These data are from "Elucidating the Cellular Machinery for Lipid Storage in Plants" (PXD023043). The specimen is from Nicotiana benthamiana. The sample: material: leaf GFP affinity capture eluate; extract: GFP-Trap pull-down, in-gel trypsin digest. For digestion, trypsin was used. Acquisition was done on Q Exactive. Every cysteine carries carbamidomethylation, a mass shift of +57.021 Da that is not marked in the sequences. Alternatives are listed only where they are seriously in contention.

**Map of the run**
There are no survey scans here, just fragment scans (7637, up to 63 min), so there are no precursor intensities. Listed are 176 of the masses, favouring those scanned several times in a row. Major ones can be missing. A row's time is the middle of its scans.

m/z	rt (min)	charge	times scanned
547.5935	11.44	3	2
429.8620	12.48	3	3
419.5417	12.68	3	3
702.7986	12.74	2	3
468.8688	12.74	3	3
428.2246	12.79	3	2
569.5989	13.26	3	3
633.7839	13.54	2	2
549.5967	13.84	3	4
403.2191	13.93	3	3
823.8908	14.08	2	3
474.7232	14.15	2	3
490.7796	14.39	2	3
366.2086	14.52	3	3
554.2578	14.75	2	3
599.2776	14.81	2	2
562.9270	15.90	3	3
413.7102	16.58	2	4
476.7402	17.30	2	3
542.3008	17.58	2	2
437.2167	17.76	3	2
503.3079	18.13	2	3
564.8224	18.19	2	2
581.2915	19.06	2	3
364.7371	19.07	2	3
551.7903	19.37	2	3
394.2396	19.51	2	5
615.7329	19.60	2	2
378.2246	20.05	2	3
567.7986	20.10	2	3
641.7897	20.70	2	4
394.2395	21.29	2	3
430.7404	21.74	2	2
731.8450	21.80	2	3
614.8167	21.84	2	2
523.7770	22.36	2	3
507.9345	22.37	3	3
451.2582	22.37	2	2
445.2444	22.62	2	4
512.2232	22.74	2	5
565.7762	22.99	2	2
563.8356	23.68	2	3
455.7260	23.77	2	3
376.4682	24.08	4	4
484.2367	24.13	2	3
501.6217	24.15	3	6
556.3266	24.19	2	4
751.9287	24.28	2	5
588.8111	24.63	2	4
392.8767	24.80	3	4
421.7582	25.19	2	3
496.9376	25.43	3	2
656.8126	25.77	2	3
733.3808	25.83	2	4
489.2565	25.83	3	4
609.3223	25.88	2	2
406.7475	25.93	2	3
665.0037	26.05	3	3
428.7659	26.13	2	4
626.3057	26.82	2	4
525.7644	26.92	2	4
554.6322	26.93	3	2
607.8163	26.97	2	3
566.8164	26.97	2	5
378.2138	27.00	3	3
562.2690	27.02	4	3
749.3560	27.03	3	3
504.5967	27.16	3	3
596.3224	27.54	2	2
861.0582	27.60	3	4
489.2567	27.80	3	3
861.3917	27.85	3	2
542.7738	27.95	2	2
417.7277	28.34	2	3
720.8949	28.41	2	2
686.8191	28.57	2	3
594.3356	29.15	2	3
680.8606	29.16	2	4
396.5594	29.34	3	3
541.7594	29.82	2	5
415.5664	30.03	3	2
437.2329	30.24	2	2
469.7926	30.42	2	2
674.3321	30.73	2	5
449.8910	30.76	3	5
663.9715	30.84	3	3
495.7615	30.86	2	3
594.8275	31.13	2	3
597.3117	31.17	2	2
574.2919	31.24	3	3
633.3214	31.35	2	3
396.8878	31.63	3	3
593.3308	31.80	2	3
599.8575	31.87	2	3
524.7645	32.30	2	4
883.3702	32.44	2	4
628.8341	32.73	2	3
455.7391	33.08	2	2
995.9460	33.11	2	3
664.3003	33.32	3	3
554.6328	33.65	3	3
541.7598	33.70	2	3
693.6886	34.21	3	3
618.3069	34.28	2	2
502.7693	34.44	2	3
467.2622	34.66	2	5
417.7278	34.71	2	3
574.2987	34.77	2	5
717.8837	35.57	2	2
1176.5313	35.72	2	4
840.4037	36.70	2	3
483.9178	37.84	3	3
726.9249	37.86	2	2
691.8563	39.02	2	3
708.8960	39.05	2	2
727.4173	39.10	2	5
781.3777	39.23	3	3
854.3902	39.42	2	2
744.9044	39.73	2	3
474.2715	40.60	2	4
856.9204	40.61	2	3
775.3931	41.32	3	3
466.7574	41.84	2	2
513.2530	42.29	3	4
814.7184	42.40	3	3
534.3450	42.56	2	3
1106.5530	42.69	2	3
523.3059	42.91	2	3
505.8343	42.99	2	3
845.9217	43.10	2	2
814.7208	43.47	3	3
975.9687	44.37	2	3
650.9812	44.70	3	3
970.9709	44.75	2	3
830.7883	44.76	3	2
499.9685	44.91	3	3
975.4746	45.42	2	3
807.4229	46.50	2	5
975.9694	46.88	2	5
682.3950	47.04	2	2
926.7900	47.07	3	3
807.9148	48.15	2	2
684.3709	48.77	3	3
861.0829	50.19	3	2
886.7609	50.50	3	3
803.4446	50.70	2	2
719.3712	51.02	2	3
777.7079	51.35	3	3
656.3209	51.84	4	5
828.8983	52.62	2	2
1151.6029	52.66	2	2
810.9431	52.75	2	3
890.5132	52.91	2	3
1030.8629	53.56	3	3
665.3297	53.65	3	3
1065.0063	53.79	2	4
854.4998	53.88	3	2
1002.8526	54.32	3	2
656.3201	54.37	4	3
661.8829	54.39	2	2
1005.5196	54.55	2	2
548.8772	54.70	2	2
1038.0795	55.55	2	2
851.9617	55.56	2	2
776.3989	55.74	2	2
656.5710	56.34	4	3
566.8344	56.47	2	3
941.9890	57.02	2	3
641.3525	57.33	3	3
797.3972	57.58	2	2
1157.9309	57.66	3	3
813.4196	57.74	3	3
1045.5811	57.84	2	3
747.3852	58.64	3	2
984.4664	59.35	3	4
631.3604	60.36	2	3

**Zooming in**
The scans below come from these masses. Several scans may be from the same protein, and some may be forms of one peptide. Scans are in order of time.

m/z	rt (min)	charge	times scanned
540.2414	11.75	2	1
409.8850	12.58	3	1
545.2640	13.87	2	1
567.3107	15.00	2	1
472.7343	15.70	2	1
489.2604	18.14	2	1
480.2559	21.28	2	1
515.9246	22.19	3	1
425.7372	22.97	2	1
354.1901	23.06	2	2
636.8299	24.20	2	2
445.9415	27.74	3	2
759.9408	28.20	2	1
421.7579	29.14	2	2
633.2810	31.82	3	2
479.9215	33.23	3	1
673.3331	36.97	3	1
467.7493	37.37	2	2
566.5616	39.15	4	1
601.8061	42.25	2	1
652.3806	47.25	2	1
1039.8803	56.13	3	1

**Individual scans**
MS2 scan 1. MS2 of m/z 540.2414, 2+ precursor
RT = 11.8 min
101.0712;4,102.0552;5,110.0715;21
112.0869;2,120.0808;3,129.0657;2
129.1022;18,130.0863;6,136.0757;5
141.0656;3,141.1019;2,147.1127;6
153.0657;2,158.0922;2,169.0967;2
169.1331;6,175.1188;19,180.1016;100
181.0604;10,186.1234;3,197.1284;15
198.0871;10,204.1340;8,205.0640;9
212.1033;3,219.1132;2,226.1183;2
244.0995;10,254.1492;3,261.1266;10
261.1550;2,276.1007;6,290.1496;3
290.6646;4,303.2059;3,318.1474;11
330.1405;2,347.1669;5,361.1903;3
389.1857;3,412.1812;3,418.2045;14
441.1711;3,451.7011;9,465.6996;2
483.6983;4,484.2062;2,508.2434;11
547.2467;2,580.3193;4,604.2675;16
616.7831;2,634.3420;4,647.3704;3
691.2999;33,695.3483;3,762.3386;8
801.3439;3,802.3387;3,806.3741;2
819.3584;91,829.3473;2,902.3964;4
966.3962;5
Match: LM(ox)GASGEAGDR
Probability correct: 0.99
Source protein: Proteasome subunit beta (LOC104231763, A0A1U7X0C8, Nicotiana sylvestris)
Peak assignments:
y9+	819.3584
y7+	691.2999
y1+	175.1188
y6+	604.2675
b2-CH4SO+	197.1284
y4+	418.2045
prec-CH4SO++	508.2434
b3+	318.1474
b2+	261.1266
internal M(ox)G	205.0640
y10-CH4SO++	451.7011
y8+	762.3386
internal M(ox)GA	276.1007
imm(E)	102.0552
y10+	966.3962
y3+	347.1669
y10-CH4SO+	902.3964
internal GA-CO	101.0712
y10++	483.6983
a4+	361.1903
y9-NH3+	802.3387
b3-CH4SO+	254.1492
y9-H2O+	801.3439
b4+	389.1857
y5+	547.2467
y3-NH3+	330.1405
imm(R-NH3)	112.0869
y1-NH3+	158.0922
internal GA	129.0657

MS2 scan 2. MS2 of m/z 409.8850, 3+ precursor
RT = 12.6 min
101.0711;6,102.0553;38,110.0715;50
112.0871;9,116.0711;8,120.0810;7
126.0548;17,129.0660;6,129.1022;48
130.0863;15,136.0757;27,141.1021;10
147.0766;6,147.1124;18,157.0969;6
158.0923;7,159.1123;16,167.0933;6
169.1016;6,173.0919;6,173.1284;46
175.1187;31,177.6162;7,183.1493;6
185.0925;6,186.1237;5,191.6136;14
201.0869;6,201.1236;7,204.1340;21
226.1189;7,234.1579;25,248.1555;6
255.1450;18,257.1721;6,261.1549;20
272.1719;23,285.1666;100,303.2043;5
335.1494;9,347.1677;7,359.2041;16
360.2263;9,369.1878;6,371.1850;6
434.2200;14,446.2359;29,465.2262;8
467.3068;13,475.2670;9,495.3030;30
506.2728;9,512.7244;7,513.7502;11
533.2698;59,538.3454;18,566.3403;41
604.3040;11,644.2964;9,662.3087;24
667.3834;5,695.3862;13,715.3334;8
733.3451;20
Match: RQPLAESSSPR
Probability correct: 0.99
Source protein: 11-beta-hydroxysteroid dehydrogenase-like 5 (LOC104245150, A0A1U7YJN0, Nicotiana sylvestris)
Peak assignments:
b2+	285.1666
y5+	533.2698
b5+	566.3403
imm(E)	102.0553
y1+	175.1187
b4+	495.3030
y4+	446.2359
y6+	662.3087
y2+	272.1719
y7+	733.3451
y2-NH3+	255.1450
a5+	538.3454
y3+	359.2041
b3++	191.6136
b6+	695.3862
a4+	467.3068
y6-H2O+	644.2964
imm(R-NH3)	112.0871
y7-H2O+	715.3334
y1-NH3+	158.0923
internal QP	226.1189
imm(Q)	101.0711
internal AE	201.0869
internal SP-CO	157.0969
a2+	257.1721
internal SP	185.0925
b4++	248.1555
internal AE-CO	173.0919

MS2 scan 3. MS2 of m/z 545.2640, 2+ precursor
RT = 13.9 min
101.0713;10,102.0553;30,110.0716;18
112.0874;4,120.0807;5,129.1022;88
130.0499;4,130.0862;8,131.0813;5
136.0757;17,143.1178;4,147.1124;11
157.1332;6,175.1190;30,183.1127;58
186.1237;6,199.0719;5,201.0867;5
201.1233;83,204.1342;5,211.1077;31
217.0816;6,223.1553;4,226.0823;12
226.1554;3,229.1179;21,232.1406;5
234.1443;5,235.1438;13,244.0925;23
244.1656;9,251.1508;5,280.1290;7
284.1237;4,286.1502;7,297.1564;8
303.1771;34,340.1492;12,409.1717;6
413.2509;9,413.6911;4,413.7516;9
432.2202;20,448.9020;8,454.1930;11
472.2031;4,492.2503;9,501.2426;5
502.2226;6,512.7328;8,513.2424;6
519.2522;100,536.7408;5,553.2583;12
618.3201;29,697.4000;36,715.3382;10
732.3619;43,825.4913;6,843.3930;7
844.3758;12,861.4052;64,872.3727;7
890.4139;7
Match: EVENVSEQR
Probability correct: 0.99
Source protein: Acetyl-CoA carboxylase 1 isoform X1 (LOC107789614, A0A1S3ZRL0, Nicotiana tabacum)
Peak assignments:
y4+	519.2522
a2+	201.1233
y7+	861.4052
y6+	732.3619
y2+	303.1771
b2-H2O+	211.1077
y1+	175.1190
a1+	102.0553
y5+	618.3201
internal EN	244.0925
b2+	229.1179
y3+	432.2202
b3-H2O+	340.1492
internal EN-H2O	226.0823
y7-NH3+	844.3758
b5-H2O+	553.2583
b4-H2O+	454.1930
imm(Q)	101.0713
y6-NH3+	715.3382
y7-H2O+	843.3930
y2-NH3+	286.1502
internal SE	217.0816
y4-NH3+	502.2226
y4-H2O+	501.2426
internal SE-H2O	199.0719
b4+	472.2031
imm(R-NH3)	112.0874

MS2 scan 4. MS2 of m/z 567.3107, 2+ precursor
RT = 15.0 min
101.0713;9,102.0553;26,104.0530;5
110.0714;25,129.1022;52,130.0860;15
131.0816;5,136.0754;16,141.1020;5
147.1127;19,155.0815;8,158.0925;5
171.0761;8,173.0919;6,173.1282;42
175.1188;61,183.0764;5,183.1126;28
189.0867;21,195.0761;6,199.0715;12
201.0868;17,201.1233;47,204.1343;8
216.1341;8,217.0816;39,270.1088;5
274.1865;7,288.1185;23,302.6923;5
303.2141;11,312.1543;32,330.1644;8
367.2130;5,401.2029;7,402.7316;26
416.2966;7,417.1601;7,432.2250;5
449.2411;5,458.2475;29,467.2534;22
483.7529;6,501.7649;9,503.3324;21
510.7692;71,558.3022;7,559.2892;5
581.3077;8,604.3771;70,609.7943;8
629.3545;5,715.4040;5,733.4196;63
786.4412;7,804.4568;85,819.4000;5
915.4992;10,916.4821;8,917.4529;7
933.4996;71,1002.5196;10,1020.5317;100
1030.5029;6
Match: ISEAETSIKR
Probability correct: 0.99
Source protein: Plastidic glucose transporter 4 (LOC107762067, A0A1S3X785, Nicotiana tabacum)
Peak assignments:
y9+	1020.5317
y7+	804.4568
y8+	933.4996
y9++	510.7692
y5+	604.3771
y6+	733.4196
y1+	175.1188
b2+	201.1233
a2+	173.1282
internal SE	217.0816
b3-H2O+	312.1543
y8-H2O++	458.2475
b2-H2O+	183.1126
imm(E)	102.0553
y7++	402.7316
internal SEA	288.1185
y8++	467.2534
y4+	503.3324
internal TS	189.0867
internal EA	201.0868
internal SE-H2O	199.0715
y2+	303.2141
y9-H2O+	1002.5196
y9-H2O++	501.7649
b3+	330.1644
internal TS-H2O	171.0761
b4+	401.2029
y3+	416.2966
prec-H2O++	558.3022
y7-H2O+	786.4412
internal SEAE	417.1601
internal EA-CO	173.0919
y1-NH3+	158.0925
internal EA-H2O	183.0764
internal SEA-H2O	270.1088
y6-H2O+	715.4040
y6++	367.2130
y5++	302.6923

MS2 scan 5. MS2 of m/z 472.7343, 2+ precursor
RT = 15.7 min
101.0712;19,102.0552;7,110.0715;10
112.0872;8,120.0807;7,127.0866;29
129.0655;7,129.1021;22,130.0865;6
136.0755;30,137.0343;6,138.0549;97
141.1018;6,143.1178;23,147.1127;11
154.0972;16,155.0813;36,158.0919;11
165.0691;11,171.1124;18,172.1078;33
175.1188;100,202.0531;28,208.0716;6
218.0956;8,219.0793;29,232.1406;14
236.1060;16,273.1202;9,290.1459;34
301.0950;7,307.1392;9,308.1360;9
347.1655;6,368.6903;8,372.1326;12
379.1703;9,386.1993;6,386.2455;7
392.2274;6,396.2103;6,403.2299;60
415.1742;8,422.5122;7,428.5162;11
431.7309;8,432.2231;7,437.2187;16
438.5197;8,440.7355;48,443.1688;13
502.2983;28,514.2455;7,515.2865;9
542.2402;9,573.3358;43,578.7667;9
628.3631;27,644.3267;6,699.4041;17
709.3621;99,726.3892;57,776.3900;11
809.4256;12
Match: not identified

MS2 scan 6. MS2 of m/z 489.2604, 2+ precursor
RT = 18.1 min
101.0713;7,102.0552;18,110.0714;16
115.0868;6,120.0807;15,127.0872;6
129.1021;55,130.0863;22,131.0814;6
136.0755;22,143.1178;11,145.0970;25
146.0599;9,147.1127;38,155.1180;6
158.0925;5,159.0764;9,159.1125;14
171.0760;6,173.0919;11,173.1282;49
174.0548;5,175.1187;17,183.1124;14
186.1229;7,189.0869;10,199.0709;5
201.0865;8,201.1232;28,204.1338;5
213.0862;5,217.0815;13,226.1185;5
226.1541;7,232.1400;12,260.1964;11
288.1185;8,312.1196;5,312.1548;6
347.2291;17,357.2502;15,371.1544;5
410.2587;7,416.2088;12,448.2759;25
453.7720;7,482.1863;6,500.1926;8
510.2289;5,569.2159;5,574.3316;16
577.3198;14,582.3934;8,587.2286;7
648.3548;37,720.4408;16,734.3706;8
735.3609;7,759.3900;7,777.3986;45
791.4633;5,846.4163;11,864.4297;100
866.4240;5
Relative to scan 4, the neutral mass is about 156.10 Da lighter. Recurring here: scan 4's b2+. Shifted by that mass: scan 4's y2+ to 147.1127 (y1+ here), y3+ to 260.1964 (y2+ here), y4+ to 347.2291 (y3+ here), y5+ to 448.2759 (y4+ here), y6+ to 577.3198 (y5+ here).
Match: ISEAETSIK
Probability correct: 0.99
Source protein: Plastidic glucose transporter 4 (LOC107762067, A0A1S3X785, Nicotiana tabacum)
Peak assignments:
y8+	864.4297
y1-H2O+	129.1021
a2+	173.1282
y7+	777.3986
y1+	147.1127
y6+	648.3548
b2+	201.1232
y4+	448.2759
y1-NH3+	130.0863
imm(E)	102.0552
y3+	347.2291
b2-H2O+	183.1124
y5+	577.3198
internal SE	217.0815
internal EA-CO	173.0919
y8-H2O+	846.4163
y2+	260.1964
internal TS	189.0869
internal EA	201.0865
internal SEA	288.1185
y7-H2O+	759.3900
b3-H2O+	312.1548
internal TS-H2O	171.0760
internal SE-H2O	199.0709

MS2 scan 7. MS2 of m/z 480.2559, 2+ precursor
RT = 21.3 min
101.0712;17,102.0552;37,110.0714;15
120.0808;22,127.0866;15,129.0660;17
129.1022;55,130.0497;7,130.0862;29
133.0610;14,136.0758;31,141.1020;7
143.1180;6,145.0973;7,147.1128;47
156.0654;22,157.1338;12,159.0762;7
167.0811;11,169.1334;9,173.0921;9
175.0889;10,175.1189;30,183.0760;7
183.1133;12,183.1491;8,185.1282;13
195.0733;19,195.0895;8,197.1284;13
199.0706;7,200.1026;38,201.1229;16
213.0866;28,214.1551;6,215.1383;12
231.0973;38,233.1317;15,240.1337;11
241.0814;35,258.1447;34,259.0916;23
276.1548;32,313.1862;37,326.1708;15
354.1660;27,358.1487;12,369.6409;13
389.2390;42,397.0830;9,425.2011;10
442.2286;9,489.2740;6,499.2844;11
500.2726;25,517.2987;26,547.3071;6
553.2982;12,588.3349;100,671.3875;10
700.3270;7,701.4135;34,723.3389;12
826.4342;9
Match: EEIAQIEK
Probability correct: 0.99
Source protein: Glycine cleavage system P protein (LOC107783010, A0A1S3Z4R3, Nicotiana tabacum)
Peak assignments:
y5+	588.3349
y1-H2O+	129.1022
y1+	147.1128
y3+	389.2390
a2+	231.0973
internal AQ	200.1026
a1+	102.0552
internal IAQ	313.1862
b2-H2O+	241.0814
y6+	701.4135
y2-H2O+	258.1447
y2+	276.1548
y1-NH3+	130.0862
b3-H2O+	354.1660
y4+	517.2987
y4-NH3+	500.2726
b2+	259.0916
imm(Q)	101.0712
internal IA	185.1282
internal IA-CO	157.1338
y4-H2O+	499.2844
b4-H2O+	425.2011
internal EIAQ	442.2286

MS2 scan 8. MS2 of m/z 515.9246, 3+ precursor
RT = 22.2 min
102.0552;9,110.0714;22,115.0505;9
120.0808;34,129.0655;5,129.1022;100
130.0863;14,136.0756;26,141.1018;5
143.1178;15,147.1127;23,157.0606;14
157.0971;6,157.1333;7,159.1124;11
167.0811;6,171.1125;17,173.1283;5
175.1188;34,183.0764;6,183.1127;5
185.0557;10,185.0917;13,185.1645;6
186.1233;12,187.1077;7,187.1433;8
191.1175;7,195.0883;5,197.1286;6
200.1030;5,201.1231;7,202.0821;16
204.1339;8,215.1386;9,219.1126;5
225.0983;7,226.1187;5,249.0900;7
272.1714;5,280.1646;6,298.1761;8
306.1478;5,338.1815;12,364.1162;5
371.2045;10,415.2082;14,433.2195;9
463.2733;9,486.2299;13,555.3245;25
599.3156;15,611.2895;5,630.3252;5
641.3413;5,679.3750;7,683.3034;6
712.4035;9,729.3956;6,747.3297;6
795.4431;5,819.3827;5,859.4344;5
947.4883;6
Match: SNEDKIM(ox)ILDSHK
Probability correct: 0.99
Source protein: Proteasome subunit beta (LOC104231763, A0A1U7X0C8, Nicotiana sylvestris)
Peak assignments:
y1-H2O+	129.1022
y1+	147.1127
imm(H)	110.0714
b2+	202.0821
y5+	599.3156
y1-NH3+	130.0863
y4+	486.2299
y3+	371.2045
b2-NH3+	185.0557
imm(E)	102.0552
y6+	712.4035
y7+	859.4344

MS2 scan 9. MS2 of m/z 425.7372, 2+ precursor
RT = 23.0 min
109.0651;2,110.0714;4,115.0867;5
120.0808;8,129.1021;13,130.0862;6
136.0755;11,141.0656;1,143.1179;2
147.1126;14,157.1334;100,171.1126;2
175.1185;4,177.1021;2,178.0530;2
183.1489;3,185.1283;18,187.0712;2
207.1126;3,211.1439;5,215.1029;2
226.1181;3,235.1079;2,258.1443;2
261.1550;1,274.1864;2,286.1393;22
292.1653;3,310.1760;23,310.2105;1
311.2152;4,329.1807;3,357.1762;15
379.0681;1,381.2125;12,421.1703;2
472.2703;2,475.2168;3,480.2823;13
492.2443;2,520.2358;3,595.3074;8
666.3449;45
Match: AIADVAYK
Probability correct: 0.99
Source protein: Glycine cleavage system P protein (LOC107783010, A0A1S3Z4R3, Nicotiana tabacum)
Peak assignments:
a2+	157.1334
y6+	666.3449
y2+	310.1760
internal ADV	286.1393
b2+	185.1283
internal ADVA	357.1762
y1+	147.1126
y4+	480.2823
y1-H2O+	129.1021
y3+	381.2125
imm(Y)	136.0755
y5+	595.3074
y1-NH3+	130.0862
y2-H2O+	292.1653
internal AY-CO	207.1126
internal AY	235.1079
internal DV	215.1029
internal AD	187.0712
internal VA	171.1126
internal VA-CO	143.1179

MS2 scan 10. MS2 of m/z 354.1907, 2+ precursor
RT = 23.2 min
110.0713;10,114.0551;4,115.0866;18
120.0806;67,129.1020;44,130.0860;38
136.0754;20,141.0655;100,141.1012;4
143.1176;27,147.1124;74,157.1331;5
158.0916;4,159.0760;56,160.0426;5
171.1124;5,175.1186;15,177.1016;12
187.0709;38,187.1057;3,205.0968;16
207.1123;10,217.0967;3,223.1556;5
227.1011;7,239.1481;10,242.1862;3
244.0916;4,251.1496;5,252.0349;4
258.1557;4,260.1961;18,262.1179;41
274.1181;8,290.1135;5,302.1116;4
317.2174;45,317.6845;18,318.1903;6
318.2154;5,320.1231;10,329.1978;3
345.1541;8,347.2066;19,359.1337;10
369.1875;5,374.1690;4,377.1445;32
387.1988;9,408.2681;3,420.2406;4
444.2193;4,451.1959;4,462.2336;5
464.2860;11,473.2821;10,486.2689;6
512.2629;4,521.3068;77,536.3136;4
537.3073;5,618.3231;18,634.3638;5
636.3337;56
Match: ADGFGIK
Probability correct: 0.99
Source protein: Glycine cleavage system P protein (LOC107783010, A0A1S3Z4R3, Nicotiana tabacum)
Peak assignments:
y5+	521.3068
y1+	147.1124
imm(F)	120.0806
a2+	159.0760
y6+	636.3337
y3+	317.2174
y1-H2O+	129.1020
internal GFG	262.1179
y1-NH3+	130.0860
b2+	187.0709
internal DGFG	377.1445
internal GI-CO	143.1176
y2+	260.1961
y6-H2O+	618.3231
internal GF	205.0968
internal GF-CO	177.1016
y4+	464.2860
internal DGF	320.1231
internal GI	171.1124
b3+	244.0916
y2-H2O+	242.1862

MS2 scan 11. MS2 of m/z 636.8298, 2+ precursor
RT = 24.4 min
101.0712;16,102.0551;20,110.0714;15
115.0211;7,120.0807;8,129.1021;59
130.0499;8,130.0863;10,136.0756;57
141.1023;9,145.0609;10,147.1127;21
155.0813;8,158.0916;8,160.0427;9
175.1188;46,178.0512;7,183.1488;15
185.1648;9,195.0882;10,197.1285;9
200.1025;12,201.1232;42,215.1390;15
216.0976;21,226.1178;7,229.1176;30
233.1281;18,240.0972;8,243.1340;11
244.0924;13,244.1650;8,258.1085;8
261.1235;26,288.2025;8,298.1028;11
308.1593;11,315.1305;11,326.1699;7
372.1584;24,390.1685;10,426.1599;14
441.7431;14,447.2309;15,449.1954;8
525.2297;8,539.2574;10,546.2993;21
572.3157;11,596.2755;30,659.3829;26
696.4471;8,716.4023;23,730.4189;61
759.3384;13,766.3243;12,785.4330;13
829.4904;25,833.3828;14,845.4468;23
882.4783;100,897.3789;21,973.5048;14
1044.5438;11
Match: EGEQVALVQSGR
Probability correct: 0.99
Source protein: Pyruvate kinase (LOC104241242, A0A1U7XXX5, Nicotiana sylvestris)
Peak assignments:
y7+	730.4189
y1+	175.1188
y6+	659.3829
y8+	829.4904
y5+	546.2993
a1+	102.0551
imm(Q)	101.0712
y4+	447.2309
b4-H2O+	426.1599
b3-H2O+	298.1028
internal GEQ	315.1305
b5-H2O+	525.2297
y1-NH3+	158.0916

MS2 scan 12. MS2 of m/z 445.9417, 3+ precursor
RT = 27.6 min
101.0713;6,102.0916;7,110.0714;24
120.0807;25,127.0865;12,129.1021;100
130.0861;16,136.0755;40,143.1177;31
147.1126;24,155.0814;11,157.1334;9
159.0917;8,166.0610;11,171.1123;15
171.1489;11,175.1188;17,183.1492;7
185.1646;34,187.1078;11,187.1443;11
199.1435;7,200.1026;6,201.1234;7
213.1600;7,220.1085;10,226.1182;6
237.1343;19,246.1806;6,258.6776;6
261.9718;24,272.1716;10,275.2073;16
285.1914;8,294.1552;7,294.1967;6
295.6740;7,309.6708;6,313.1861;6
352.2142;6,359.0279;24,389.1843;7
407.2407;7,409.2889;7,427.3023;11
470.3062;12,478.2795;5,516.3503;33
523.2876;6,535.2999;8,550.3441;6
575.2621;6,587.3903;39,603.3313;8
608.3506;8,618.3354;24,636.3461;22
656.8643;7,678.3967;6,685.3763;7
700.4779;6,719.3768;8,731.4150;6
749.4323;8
Match: VHGLAGTLAAGLKK
Probability correct: 0.99
Source protein: Glycine cleavage system P protein (LOC107783010, A0A1S3Z4R3, Nicotiana tabacum)
Peak assignments:
y1-H2O+	129.1021
y6+	587.3903
y5+	516.3503
imm(H)	110.0714
b7-H2O+	618.3354
y1+	147.1126
b7+	636.3461
b2+	237.1343
y2+	275.2073
y1-NH3+	130.0861
y4-H2O+	427.3023
b6+	535.2999
b8+	749.4323
a7+	608.3506
b3+	294.1552
b4+	407.2407
internal AAG	200.1026
y6++	294.1967
y12++	550.3441
y7+	700.4779
internal LAAG	313.1861
b7-H2O++	309.6708
b8-H2O+	731.4150
y5++	258.6776
b5+	478.2795

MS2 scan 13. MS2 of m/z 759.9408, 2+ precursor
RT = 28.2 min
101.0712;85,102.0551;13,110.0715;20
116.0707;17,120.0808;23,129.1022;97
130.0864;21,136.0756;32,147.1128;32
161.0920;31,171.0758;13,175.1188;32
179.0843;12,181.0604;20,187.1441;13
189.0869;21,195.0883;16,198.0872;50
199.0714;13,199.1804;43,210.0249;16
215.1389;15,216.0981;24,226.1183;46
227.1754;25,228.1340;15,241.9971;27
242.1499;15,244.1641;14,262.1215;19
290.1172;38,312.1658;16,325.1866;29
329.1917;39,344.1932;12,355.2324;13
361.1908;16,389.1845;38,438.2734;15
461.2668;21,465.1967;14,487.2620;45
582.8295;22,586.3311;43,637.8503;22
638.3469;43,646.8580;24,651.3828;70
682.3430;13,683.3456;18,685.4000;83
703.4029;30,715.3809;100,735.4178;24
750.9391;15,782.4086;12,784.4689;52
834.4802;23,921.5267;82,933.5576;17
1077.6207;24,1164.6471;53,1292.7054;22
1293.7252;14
Match: ILQSGVHVVVGTPGR
Probability correct: 0.99
Source protein: Eukaryotic initiation factor 4A-14 (Q40467, Nicotiana tabacum)
Peak assignments:
imm(Q)	101.0712
y7+	685.4000
y9+	921.5267
y12+	1164.6471
y8+	784.4689
internal QS-H2O	198.0872
y5+	487.2620
y13-NH3++	638.3469
a2+	199.1804
y6+	586.3311
y3+	329.1917
y1+	175.1188
y14++	703.4029
b2+	227.1754
y13++	646.8580
b7+	735.4178
internal QS	216.0981
y11+	1077.6207
b8+	834.4802
y13-H2O++	637.8503
y13+	1292.7054
y12++	582.8295
y9++	461.2668
imm(H)	110.0715
b9+	933.5576
y3-NH3+	312.1658
internal LQ	242.1499
prec-H2O++	750.9391
b3+	355.2324

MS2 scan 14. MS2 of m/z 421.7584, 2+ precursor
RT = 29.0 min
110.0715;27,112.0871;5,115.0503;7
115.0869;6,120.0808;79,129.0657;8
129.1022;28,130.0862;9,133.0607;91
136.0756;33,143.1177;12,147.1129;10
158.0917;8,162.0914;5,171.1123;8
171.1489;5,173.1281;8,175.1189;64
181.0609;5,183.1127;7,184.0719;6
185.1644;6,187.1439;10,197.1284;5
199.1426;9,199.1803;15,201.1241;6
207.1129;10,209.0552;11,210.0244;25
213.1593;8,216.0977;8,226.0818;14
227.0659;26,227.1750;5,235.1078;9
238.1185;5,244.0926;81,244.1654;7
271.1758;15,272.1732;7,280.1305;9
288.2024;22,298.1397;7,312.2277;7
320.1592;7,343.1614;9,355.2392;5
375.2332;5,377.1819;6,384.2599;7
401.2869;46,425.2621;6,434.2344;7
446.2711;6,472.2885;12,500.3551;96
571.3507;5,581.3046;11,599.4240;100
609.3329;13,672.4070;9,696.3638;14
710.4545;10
Match: DQVVLIR
Probability correct: 0.80
Source protein: aspartate--tRNA ligase (LOC104238567, A0A1U7XK50, Nicotiana sylvestris), if the peptide is right
Peak assignments:
y5+	599.4240
y4+	500.3551
b2+	244.0926
y1+	175.1189
y3+	401.2869
b2-NH3+	227.0659
y2+	288.2024
y2-NH3+	271.1758
internal LI-CO	199.1803
b2-H2O+	226.0818
y6-NH3+	710.4545
internal VV	199.1426
b3+	343.1614
y1-NH3+	158.0917
internal VL	213.1593
a2+	216.0977
internal VVL	312.2277
y3-NH3+	384.2599
internal VL-CO	185.1644
internal LI	227.1750
internal VV-CO	171.1489
imm(R-NH3)	112.0871

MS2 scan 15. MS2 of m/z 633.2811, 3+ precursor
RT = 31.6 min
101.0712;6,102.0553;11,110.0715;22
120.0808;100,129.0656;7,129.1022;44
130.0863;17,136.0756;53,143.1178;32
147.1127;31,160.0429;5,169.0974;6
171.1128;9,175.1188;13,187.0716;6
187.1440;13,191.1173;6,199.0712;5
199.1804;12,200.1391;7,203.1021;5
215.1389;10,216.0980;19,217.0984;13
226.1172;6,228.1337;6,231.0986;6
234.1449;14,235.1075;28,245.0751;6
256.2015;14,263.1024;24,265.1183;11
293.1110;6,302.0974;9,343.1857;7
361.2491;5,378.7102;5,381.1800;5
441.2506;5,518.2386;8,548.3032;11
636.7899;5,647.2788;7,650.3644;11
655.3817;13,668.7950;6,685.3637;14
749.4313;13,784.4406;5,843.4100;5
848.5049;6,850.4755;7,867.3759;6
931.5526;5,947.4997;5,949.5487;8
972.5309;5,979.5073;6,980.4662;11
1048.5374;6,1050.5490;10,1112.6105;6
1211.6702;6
Match: FDEGLTEAQM(ox)IEHM(ox)SK
Probability correct: 0.90
Source protein: Glycine cleavage system P protein (LOC107783010, A0A1S3Z4R3, Nicotiana tabacum)
Peak assignments:
imm(F)	120.0808
y1-H2O+	129.1022
y1+	147.1127
a2+	235.1075
b2+	263.1024
imm(H)	110.0715
y1-NH3+	130.0863
y2+	234.1449
imm(E)	102.0553
internal DEG	302.0974
y4+	518.2386
y5+	647.2788
imm(Q)	101.0712
y11++	668.7950
y3+	381.1800

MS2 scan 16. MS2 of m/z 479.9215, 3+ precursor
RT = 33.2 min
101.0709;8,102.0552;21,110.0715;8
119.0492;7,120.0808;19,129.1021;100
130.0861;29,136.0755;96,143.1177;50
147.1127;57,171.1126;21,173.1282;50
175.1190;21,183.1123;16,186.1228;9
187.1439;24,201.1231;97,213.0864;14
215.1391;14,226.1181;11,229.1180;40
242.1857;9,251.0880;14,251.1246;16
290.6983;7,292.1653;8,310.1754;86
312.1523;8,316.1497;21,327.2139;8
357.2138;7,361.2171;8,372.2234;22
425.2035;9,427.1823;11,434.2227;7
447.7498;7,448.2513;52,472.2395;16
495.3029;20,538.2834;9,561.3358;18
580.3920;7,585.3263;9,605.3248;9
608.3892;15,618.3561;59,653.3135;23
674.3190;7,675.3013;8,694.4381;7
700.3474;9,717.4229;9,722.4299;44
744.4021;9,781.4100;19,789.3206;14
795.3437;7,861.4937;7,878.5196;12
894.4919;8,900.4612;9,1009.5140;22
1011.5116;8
Match: VETVDLKDIDYK
Probability correct: 0.99
Source protein: Glycine cleavage system P protein (LOC107783010, A0A1S3Z4R3, Nicotiana tabacum)
Peak assignments:
y1-H2O+	129.1021
a2+	201.1231
imm(Y)	136.0755
y2+	310.1754
y1+	147.1127
b2+	229.1180
y1-NH3+	130.0861
y5+	653.3135
y8+	1009.5140
imm(E)	102.0552
internal TVD	316.1497
y6+	781.4100
internal DLKD	472.2395
y10++	605.3248
y3+	425.2035
b8+	900.4612
y4+	538.2834
y2-H2O+	292.1653
y7+	894.4919
b3-H2O+	312.1523
internal DLK	357.2138
y7++	447.7498

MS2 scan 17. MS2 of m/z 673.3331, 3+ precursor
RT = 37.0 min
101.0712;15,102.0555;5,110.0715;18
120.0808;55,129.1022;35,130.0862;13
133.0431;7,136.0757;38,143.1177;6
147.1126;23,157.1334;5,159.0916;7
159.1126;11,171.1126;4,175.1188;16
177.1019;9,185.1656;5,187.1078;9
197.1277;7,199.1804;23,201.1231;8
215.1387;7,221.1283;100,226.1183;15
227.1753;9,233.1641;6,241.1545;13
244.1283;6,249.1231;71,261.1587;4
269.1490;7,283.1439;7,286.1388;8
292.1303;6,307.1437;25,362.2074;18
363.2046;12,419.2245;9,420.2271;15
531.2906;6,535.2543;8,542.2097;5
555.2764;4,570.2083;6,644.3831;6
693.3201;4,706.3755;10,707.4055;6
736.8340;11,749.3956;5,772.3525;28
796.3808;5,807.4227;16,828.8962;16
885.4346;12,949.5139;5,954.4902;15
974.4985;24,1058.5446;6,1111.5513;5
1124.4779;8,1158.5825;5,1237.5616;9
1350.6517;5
Match: TFLIASNCHPQTIDICK
Probability correct: 0.99
Source protein: Glycine cleavage system P protein (LOC107783010, A0A1S3Z4R3, Nicotiana tabacum)
Peak assignments:
a2+	221.1283
b2+	249.1231
imm(F)	120.0808
y1-H2O+	129.1022
y13++	772.3525
y2+	307.1437
y8+	974.4985
y1+	147.1126
internal LI-CO	199.1804
imm(H)	110.0715
b3+	362.2074
y14++	828.8962
internal PQ	226.1183
y3+	420.2271
imm(Q)	101.0712
y1-NH3+	130.0862
y15++	885.4346
y12++	736.8340
internal LI	227.1753
y4+	535.2543
imm(C(cam))	133.0431
internal TI	215.1387
internal TI-H2O	197.1277
internal FL-CO	233.1641
y9+	1111.5513
internal PQTID	555.2764
y11++	693.3201
internal FL	261.1587

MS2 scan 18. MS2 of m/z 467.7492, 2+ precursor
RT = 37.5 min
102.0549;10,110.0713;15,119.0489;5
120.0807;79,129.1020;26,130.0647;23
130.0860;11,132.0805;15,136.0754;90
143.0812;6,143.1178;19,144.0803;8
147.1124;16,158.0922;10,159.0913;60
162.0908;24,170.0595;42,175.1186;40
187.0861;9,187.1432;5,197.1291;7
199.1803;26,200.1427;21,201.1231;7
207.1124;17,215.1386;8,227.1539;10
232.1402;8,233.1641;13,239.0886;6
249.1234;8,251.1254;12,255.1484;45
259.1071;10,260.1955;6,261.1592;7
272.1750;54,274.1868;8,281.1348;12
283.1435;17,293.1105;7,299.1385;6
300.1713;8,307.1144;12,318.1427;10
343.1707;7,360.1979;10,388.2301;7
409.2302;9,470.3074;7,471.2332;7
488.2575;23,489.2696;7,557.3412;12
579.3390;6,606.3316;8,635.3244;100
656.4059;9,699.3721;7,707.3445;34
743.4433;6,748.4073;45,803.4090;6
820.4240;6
Match: WLFQQGR
Probability correct: 0.99
Source protein: Plastidic glucose transporter 4 (LOC107762067, A0A1S3X785, Nicotiana tabacum)
Peak assignments:
y5+	635.3244
imm(F)	120.0807
imm(W)	159.0913
a2+	272.1750
y6+	748.4073
y1+	175.1186
y4+	488.2575
y3+	360.1979
y1-NH3+	158.0922
b2+	300.1713
y2+	232.1402
y4-NH3+	471.2332
y3-NH3+	343.1707

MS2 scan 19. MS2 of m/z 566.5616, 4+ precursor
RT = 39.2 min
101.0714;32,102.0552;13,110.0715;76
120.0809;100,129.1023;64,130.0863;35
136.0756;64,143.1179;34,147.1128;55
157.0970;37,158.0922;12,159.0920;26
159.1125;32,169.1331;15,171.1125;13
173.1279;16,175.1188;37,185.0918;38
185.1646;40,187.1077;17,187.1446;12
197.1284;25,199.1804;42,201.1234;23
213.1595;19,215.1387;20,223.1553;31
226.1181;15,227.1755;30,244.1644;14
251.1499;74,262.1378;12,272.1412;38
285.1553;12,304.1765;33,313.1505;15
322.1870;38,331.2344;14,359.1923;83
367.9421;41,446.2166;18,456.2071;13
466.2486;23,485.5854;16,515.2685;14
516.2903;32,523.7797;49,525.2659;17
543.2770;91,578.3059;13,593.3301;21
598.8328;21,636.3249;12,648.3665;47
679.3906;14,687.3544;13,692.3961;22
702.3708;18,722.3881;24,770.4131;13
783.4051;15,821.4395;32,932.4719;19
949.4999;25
Match: HLAPFLPSHPVVPTGGIPSPDK
Probability correct: 0.99
Source protein: Glycine cleavage system P protein (LOC107783010, A0A1S3Z4R3, Nicotiana tabacum)
Peak assignments:
imm(F)	120.0809
y5+	543.2770
y3+	359.1923
imm(H)	110.0715
b2+	251.1499
y1-H2O+	129.1023
y1+	147.1128
b12++	648.3665
b3+	322.1870
y5++	272.1412
internal PS	185.0918
internal PS-CO	157.0970
y1-NH3+	130.0863
internal GI-CO	143.1179
b3-H2O+	304.1765
a2+	223.1553
internal PV	197.1284
b11++	598.8328
y5-H2O+	525.2659
internal PTGG	313.1505
internal PV-CO	169.1331
b6+	679.3906
internal GI	171.1125
y2+	262.1378

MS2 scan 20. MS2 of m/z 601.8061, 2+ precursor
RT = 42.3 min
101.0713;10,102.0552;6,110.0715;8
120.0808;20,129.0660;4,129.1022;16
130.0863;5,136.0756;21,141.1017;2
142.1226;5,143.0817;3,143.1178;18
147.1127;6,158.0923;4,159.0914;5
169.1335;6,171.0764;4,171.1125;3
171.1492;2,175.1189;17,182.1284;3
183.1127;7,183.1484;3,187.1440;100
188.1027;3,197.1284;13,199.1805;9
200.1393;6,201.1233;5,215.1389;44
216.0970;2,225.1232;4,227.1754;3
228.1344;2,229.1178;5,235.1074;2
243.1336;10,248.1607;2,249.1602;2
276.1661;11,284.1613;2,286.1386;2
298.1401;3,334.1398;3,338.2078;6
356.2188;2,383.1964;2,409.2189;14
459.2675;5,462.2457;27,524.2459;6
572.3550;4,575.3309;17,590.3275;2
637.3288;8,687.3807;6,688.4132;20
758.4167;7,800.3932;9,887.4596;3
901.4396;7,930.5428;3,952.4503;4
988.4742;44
Match: TISTYIDSFR
Probability correct: 0.99
Source protein: aspartate--tRNA ligase (LOC104238567, A0A1U7XK50, Nicotiana sylvestris)
Peak assignments:
a2+	187.1440
y8+	988.4742
b2+	215.1389
imm(Y)	136.0756
imm(F)	120.0808
y1+	175.1189
y3+	409.2189
b2-H2O+	197.1284
y6+	800.3932
y5+	637.3288
y7+	901.4396
internal IS-H2O	183.1127
y4+	524.2459
internal IS	201.1233
internal ID	229.1178
y1-NH3+	158.0923
internal SF	235.1074
b3-H2O+	284.1613

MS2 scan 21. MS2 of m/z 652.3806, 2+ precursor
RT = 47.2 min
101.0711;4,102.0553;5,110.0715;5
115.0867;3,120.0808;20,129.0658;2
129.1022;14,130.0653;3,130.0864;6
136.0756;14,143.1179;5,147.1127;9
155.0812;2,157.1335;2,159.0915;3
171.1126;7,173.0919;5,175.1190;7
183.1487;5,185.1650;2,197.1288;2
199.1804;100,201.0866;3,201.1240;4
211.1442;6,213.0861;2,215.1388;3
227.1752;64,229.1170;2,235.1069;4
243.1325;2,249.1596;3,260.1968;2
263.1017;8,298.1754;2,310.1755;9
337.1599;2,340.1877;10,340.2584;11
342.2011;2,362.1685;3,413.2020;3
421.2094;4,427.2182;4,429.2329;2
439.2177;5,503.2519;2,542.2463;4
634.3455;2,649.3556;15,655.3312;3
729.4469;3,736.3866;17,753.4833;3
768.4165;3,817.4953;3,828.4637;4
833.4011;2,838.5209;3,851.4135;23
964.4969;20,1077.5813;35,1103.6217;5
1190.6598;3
Match: IILLDSPLEYK
Probability correct: 0.99
Source protein: T-complex protein 1 subunit gamma (LOC104234928, A0A1U7X444, Nicotiana sylvestris)
Peak assignments:
a2+	199.1804
b2+	227.1752
y9+	1077.5813
y7+	851.4135
y8+	964.4969
y6+	736.3866
y5+	649.3556
imm(Y)	136.0756
y1-H2O+	129.1022
b3+	340.2584
internal PLE	340.1877
y1+	147.1127
y2+	310.1755
y1-NH3+	130.0864
internal PL	211.1442
internal PL-CO	183.1487
imm(E)	102.0553
y3+	439.2177
y3-H2O+	421.2094
internal SPLE	427.2182
internal LD-CO	201.1240
internal LE-CO	215.1388
internal LDSP	413.2020
y10+	1190.6598
internal LLD	342.2011
internal PLEY	503.2519
internal LD	229.1170
internal SPL	298.1754
internal LE	243.1325
internal LLDS	429.2329
y7-H2O+	833.4011

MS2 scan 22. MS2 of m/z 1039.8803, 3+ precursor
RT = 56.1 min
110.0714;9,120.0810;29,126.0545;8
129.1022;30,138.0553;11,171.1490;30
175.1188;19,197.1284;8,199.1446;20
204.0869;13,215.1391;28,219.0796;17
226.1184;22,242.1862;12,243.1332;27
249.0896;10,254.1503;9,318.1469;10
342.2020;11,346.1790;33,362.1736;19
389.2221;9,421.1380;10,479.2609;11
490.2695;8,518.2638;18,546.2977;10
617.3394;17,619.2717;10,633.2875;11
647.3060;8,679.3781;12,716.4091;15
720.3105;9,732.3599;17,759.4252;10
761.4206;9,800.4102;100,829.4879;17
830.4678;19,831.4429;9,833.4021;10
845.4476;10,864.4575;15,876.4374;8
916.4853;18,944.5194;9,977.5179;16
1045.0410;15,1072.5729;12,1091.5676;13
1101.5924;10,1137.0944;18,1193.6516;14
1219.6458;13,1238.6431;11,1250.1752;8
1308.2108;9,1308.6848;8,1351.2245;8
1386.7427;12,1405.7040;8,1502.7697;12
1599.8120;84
Match: VVM(ox)ASDLLALTM(ox)LKPPGEFGADIVVGSAQR
Probability correct: 0.99
Source protein: Glycine cleavage system P protein (LOC107783010, A0A1S3Z4R3, Nicotiana tabacum)
Peak assignments:
y16++	800.4102
y16+	1599.8120
b3+	346.1790
a2+	171.1490
imm(F)	120.0810
internal LT	215.1391
b2+	199.1446
y1+	175.1188
internal LTM(ox)	362.1736
b9+	916.4853
y22++	1137.0944
y5+	518.2638
internal M(ox)A	219.0796
y8+	829.4879
b7+	732.3599
y6+	617.3394
y20++	1045.0410
y7+	716.4091
y17++	864.4575
y23++	1193.6516
y12+	1219.6458
internal LK	242.1862
y11+	1072.5729
y15+	1502.7697
y27++	1386.7427
internal DLL	342.2020
internal VM(ox)A	318.1469
internal M(ox)ASD	421.1380
b8+	845.4476
y21++	1101.5924
internal TM(ox)	249.0896
b6+	619.2717
y9+	944.5194
internal M(ox)LK	389.2221
internal LT-H2O	197.1284
y14+	1405.7040
internal TM(ox)LK	490.2695
y26++	1351.2245
y24++	1250.1752

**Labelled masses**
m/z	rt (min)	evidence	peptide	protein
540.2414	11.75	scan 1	LM(ox)GASGEAGDR	Proteasome subunit beta (A0A1U7X0C8)
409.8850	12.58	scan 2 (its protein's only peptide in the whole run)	RQPLAESSSPR	11-beta-hydroxysteroid dehydrogenase-like 5 (A0A1U7YJN0) (rests on one peptide)
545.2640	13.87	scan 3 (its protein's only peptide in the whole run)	EVENVSEQR	Acetyl-CoA carboxylase 1 isoform X1 (A0A1S3ZRL0) (rests on one peptide)
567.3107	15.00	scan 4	ISEAETSIKR	Plastidic glucose transporter 4 (A0A1S3X785)
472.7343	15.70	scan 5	no label	-
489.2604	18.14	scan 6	ISEAETSIK	Plastidic glucose transporter 4 (A0A1S3X785)
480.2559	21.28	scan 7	EEIAQIEK	Glycine cleavage system P protein (A0A1S3Z4R3)
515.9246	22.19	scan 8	SNEDKIM(ox)ILDSHK	Proteasome subunit beta (A0A1U7X0C8)
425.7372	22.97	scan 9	AIADVAYK	Glycine cleavage system P protein (A0A1S3Z4R3)
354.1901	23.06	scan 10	ADGFGIK	Glycine cleavage system P protein (A0A1S3Z4R3)
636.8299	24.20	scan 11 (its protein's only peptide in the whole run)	EGEQVALVQSGR	Pyruvate kinase (A0A1U7XXX5) (rests on one peptide)
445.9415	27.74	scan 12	VHGLAGTLAAGLKK	Glycine cleavage system P protein (A0A1S3Z4R3)
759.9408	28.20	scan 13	ILQSGVHVVVGTPGR	Eukaryotic initiation factor 4A-14 (Q40467)
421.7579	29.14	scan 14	DQVVLIR (uncertain)	aspartate--tRNA ligase (A0A1U7XK50), if the peptide is right
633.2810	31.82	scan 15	FDEGLTEAQM(ox)IEHM(ox)SK	Glycine cleavage system P protein (A0A1S3Z4R3)
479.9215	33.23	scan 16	VETVDLKDIDYK	Glycine cleavage system P protein (A0A1S3Z4R3)
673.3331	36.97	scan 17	TFLIASNCHPQTIDICK	Glycine cleavage system P protein (A0A1S3Z4R3)
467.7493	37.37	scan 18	WLFQQGR	Plastidic glucose transporter 4 (A0A1S3X785)
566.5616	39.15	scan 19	HLAPFLPSHPVVPTGGIPSPDK	Glycine cleavage system P protein (A0A1S3Z4R3)
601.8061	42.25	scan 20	TISTYIDSFR	aspartate--tRNA ligase (A0A1U7XK50)
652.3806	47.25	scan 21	IILLDSPLEYK	T-complex protein 1 subunit gamma (A0A1U7X444)
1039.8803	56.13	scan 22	VVM(ox)ASDLLALTM(ox)LKPPGEFGADIVVGSAQR	Glycine cleavage system P protein (A0A1S3Z4R3)

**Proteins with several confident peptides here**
- Scans 1 and 8: 2 peptides of Proteasome subunit beta (LOC104231763, A0A1U7X0C8, Nicotiana sylvestris). These scans cover residues 30-53 of its 204 residues.
- Scans 4, 6 and 18: 3 peptides of Plastidic glucose transporter 4 (LOC107762067, A0A1S3X785, Nicotiana tabacum). These scans cover residues 291-307 of its 547 residues.
- Scans 7, 9, 10, 12, 15, 16, 17, 19 and 22: 9 peptides of Glycine cleavage system P protein (LOC107783010, A0A1S3Z4R3, Nicotiana tabacum). These scans cover residues 132-147, 245-261, 264-282, 317-346, 438-451, 475-482, 802-823 and 958-965 of its 1046 residues.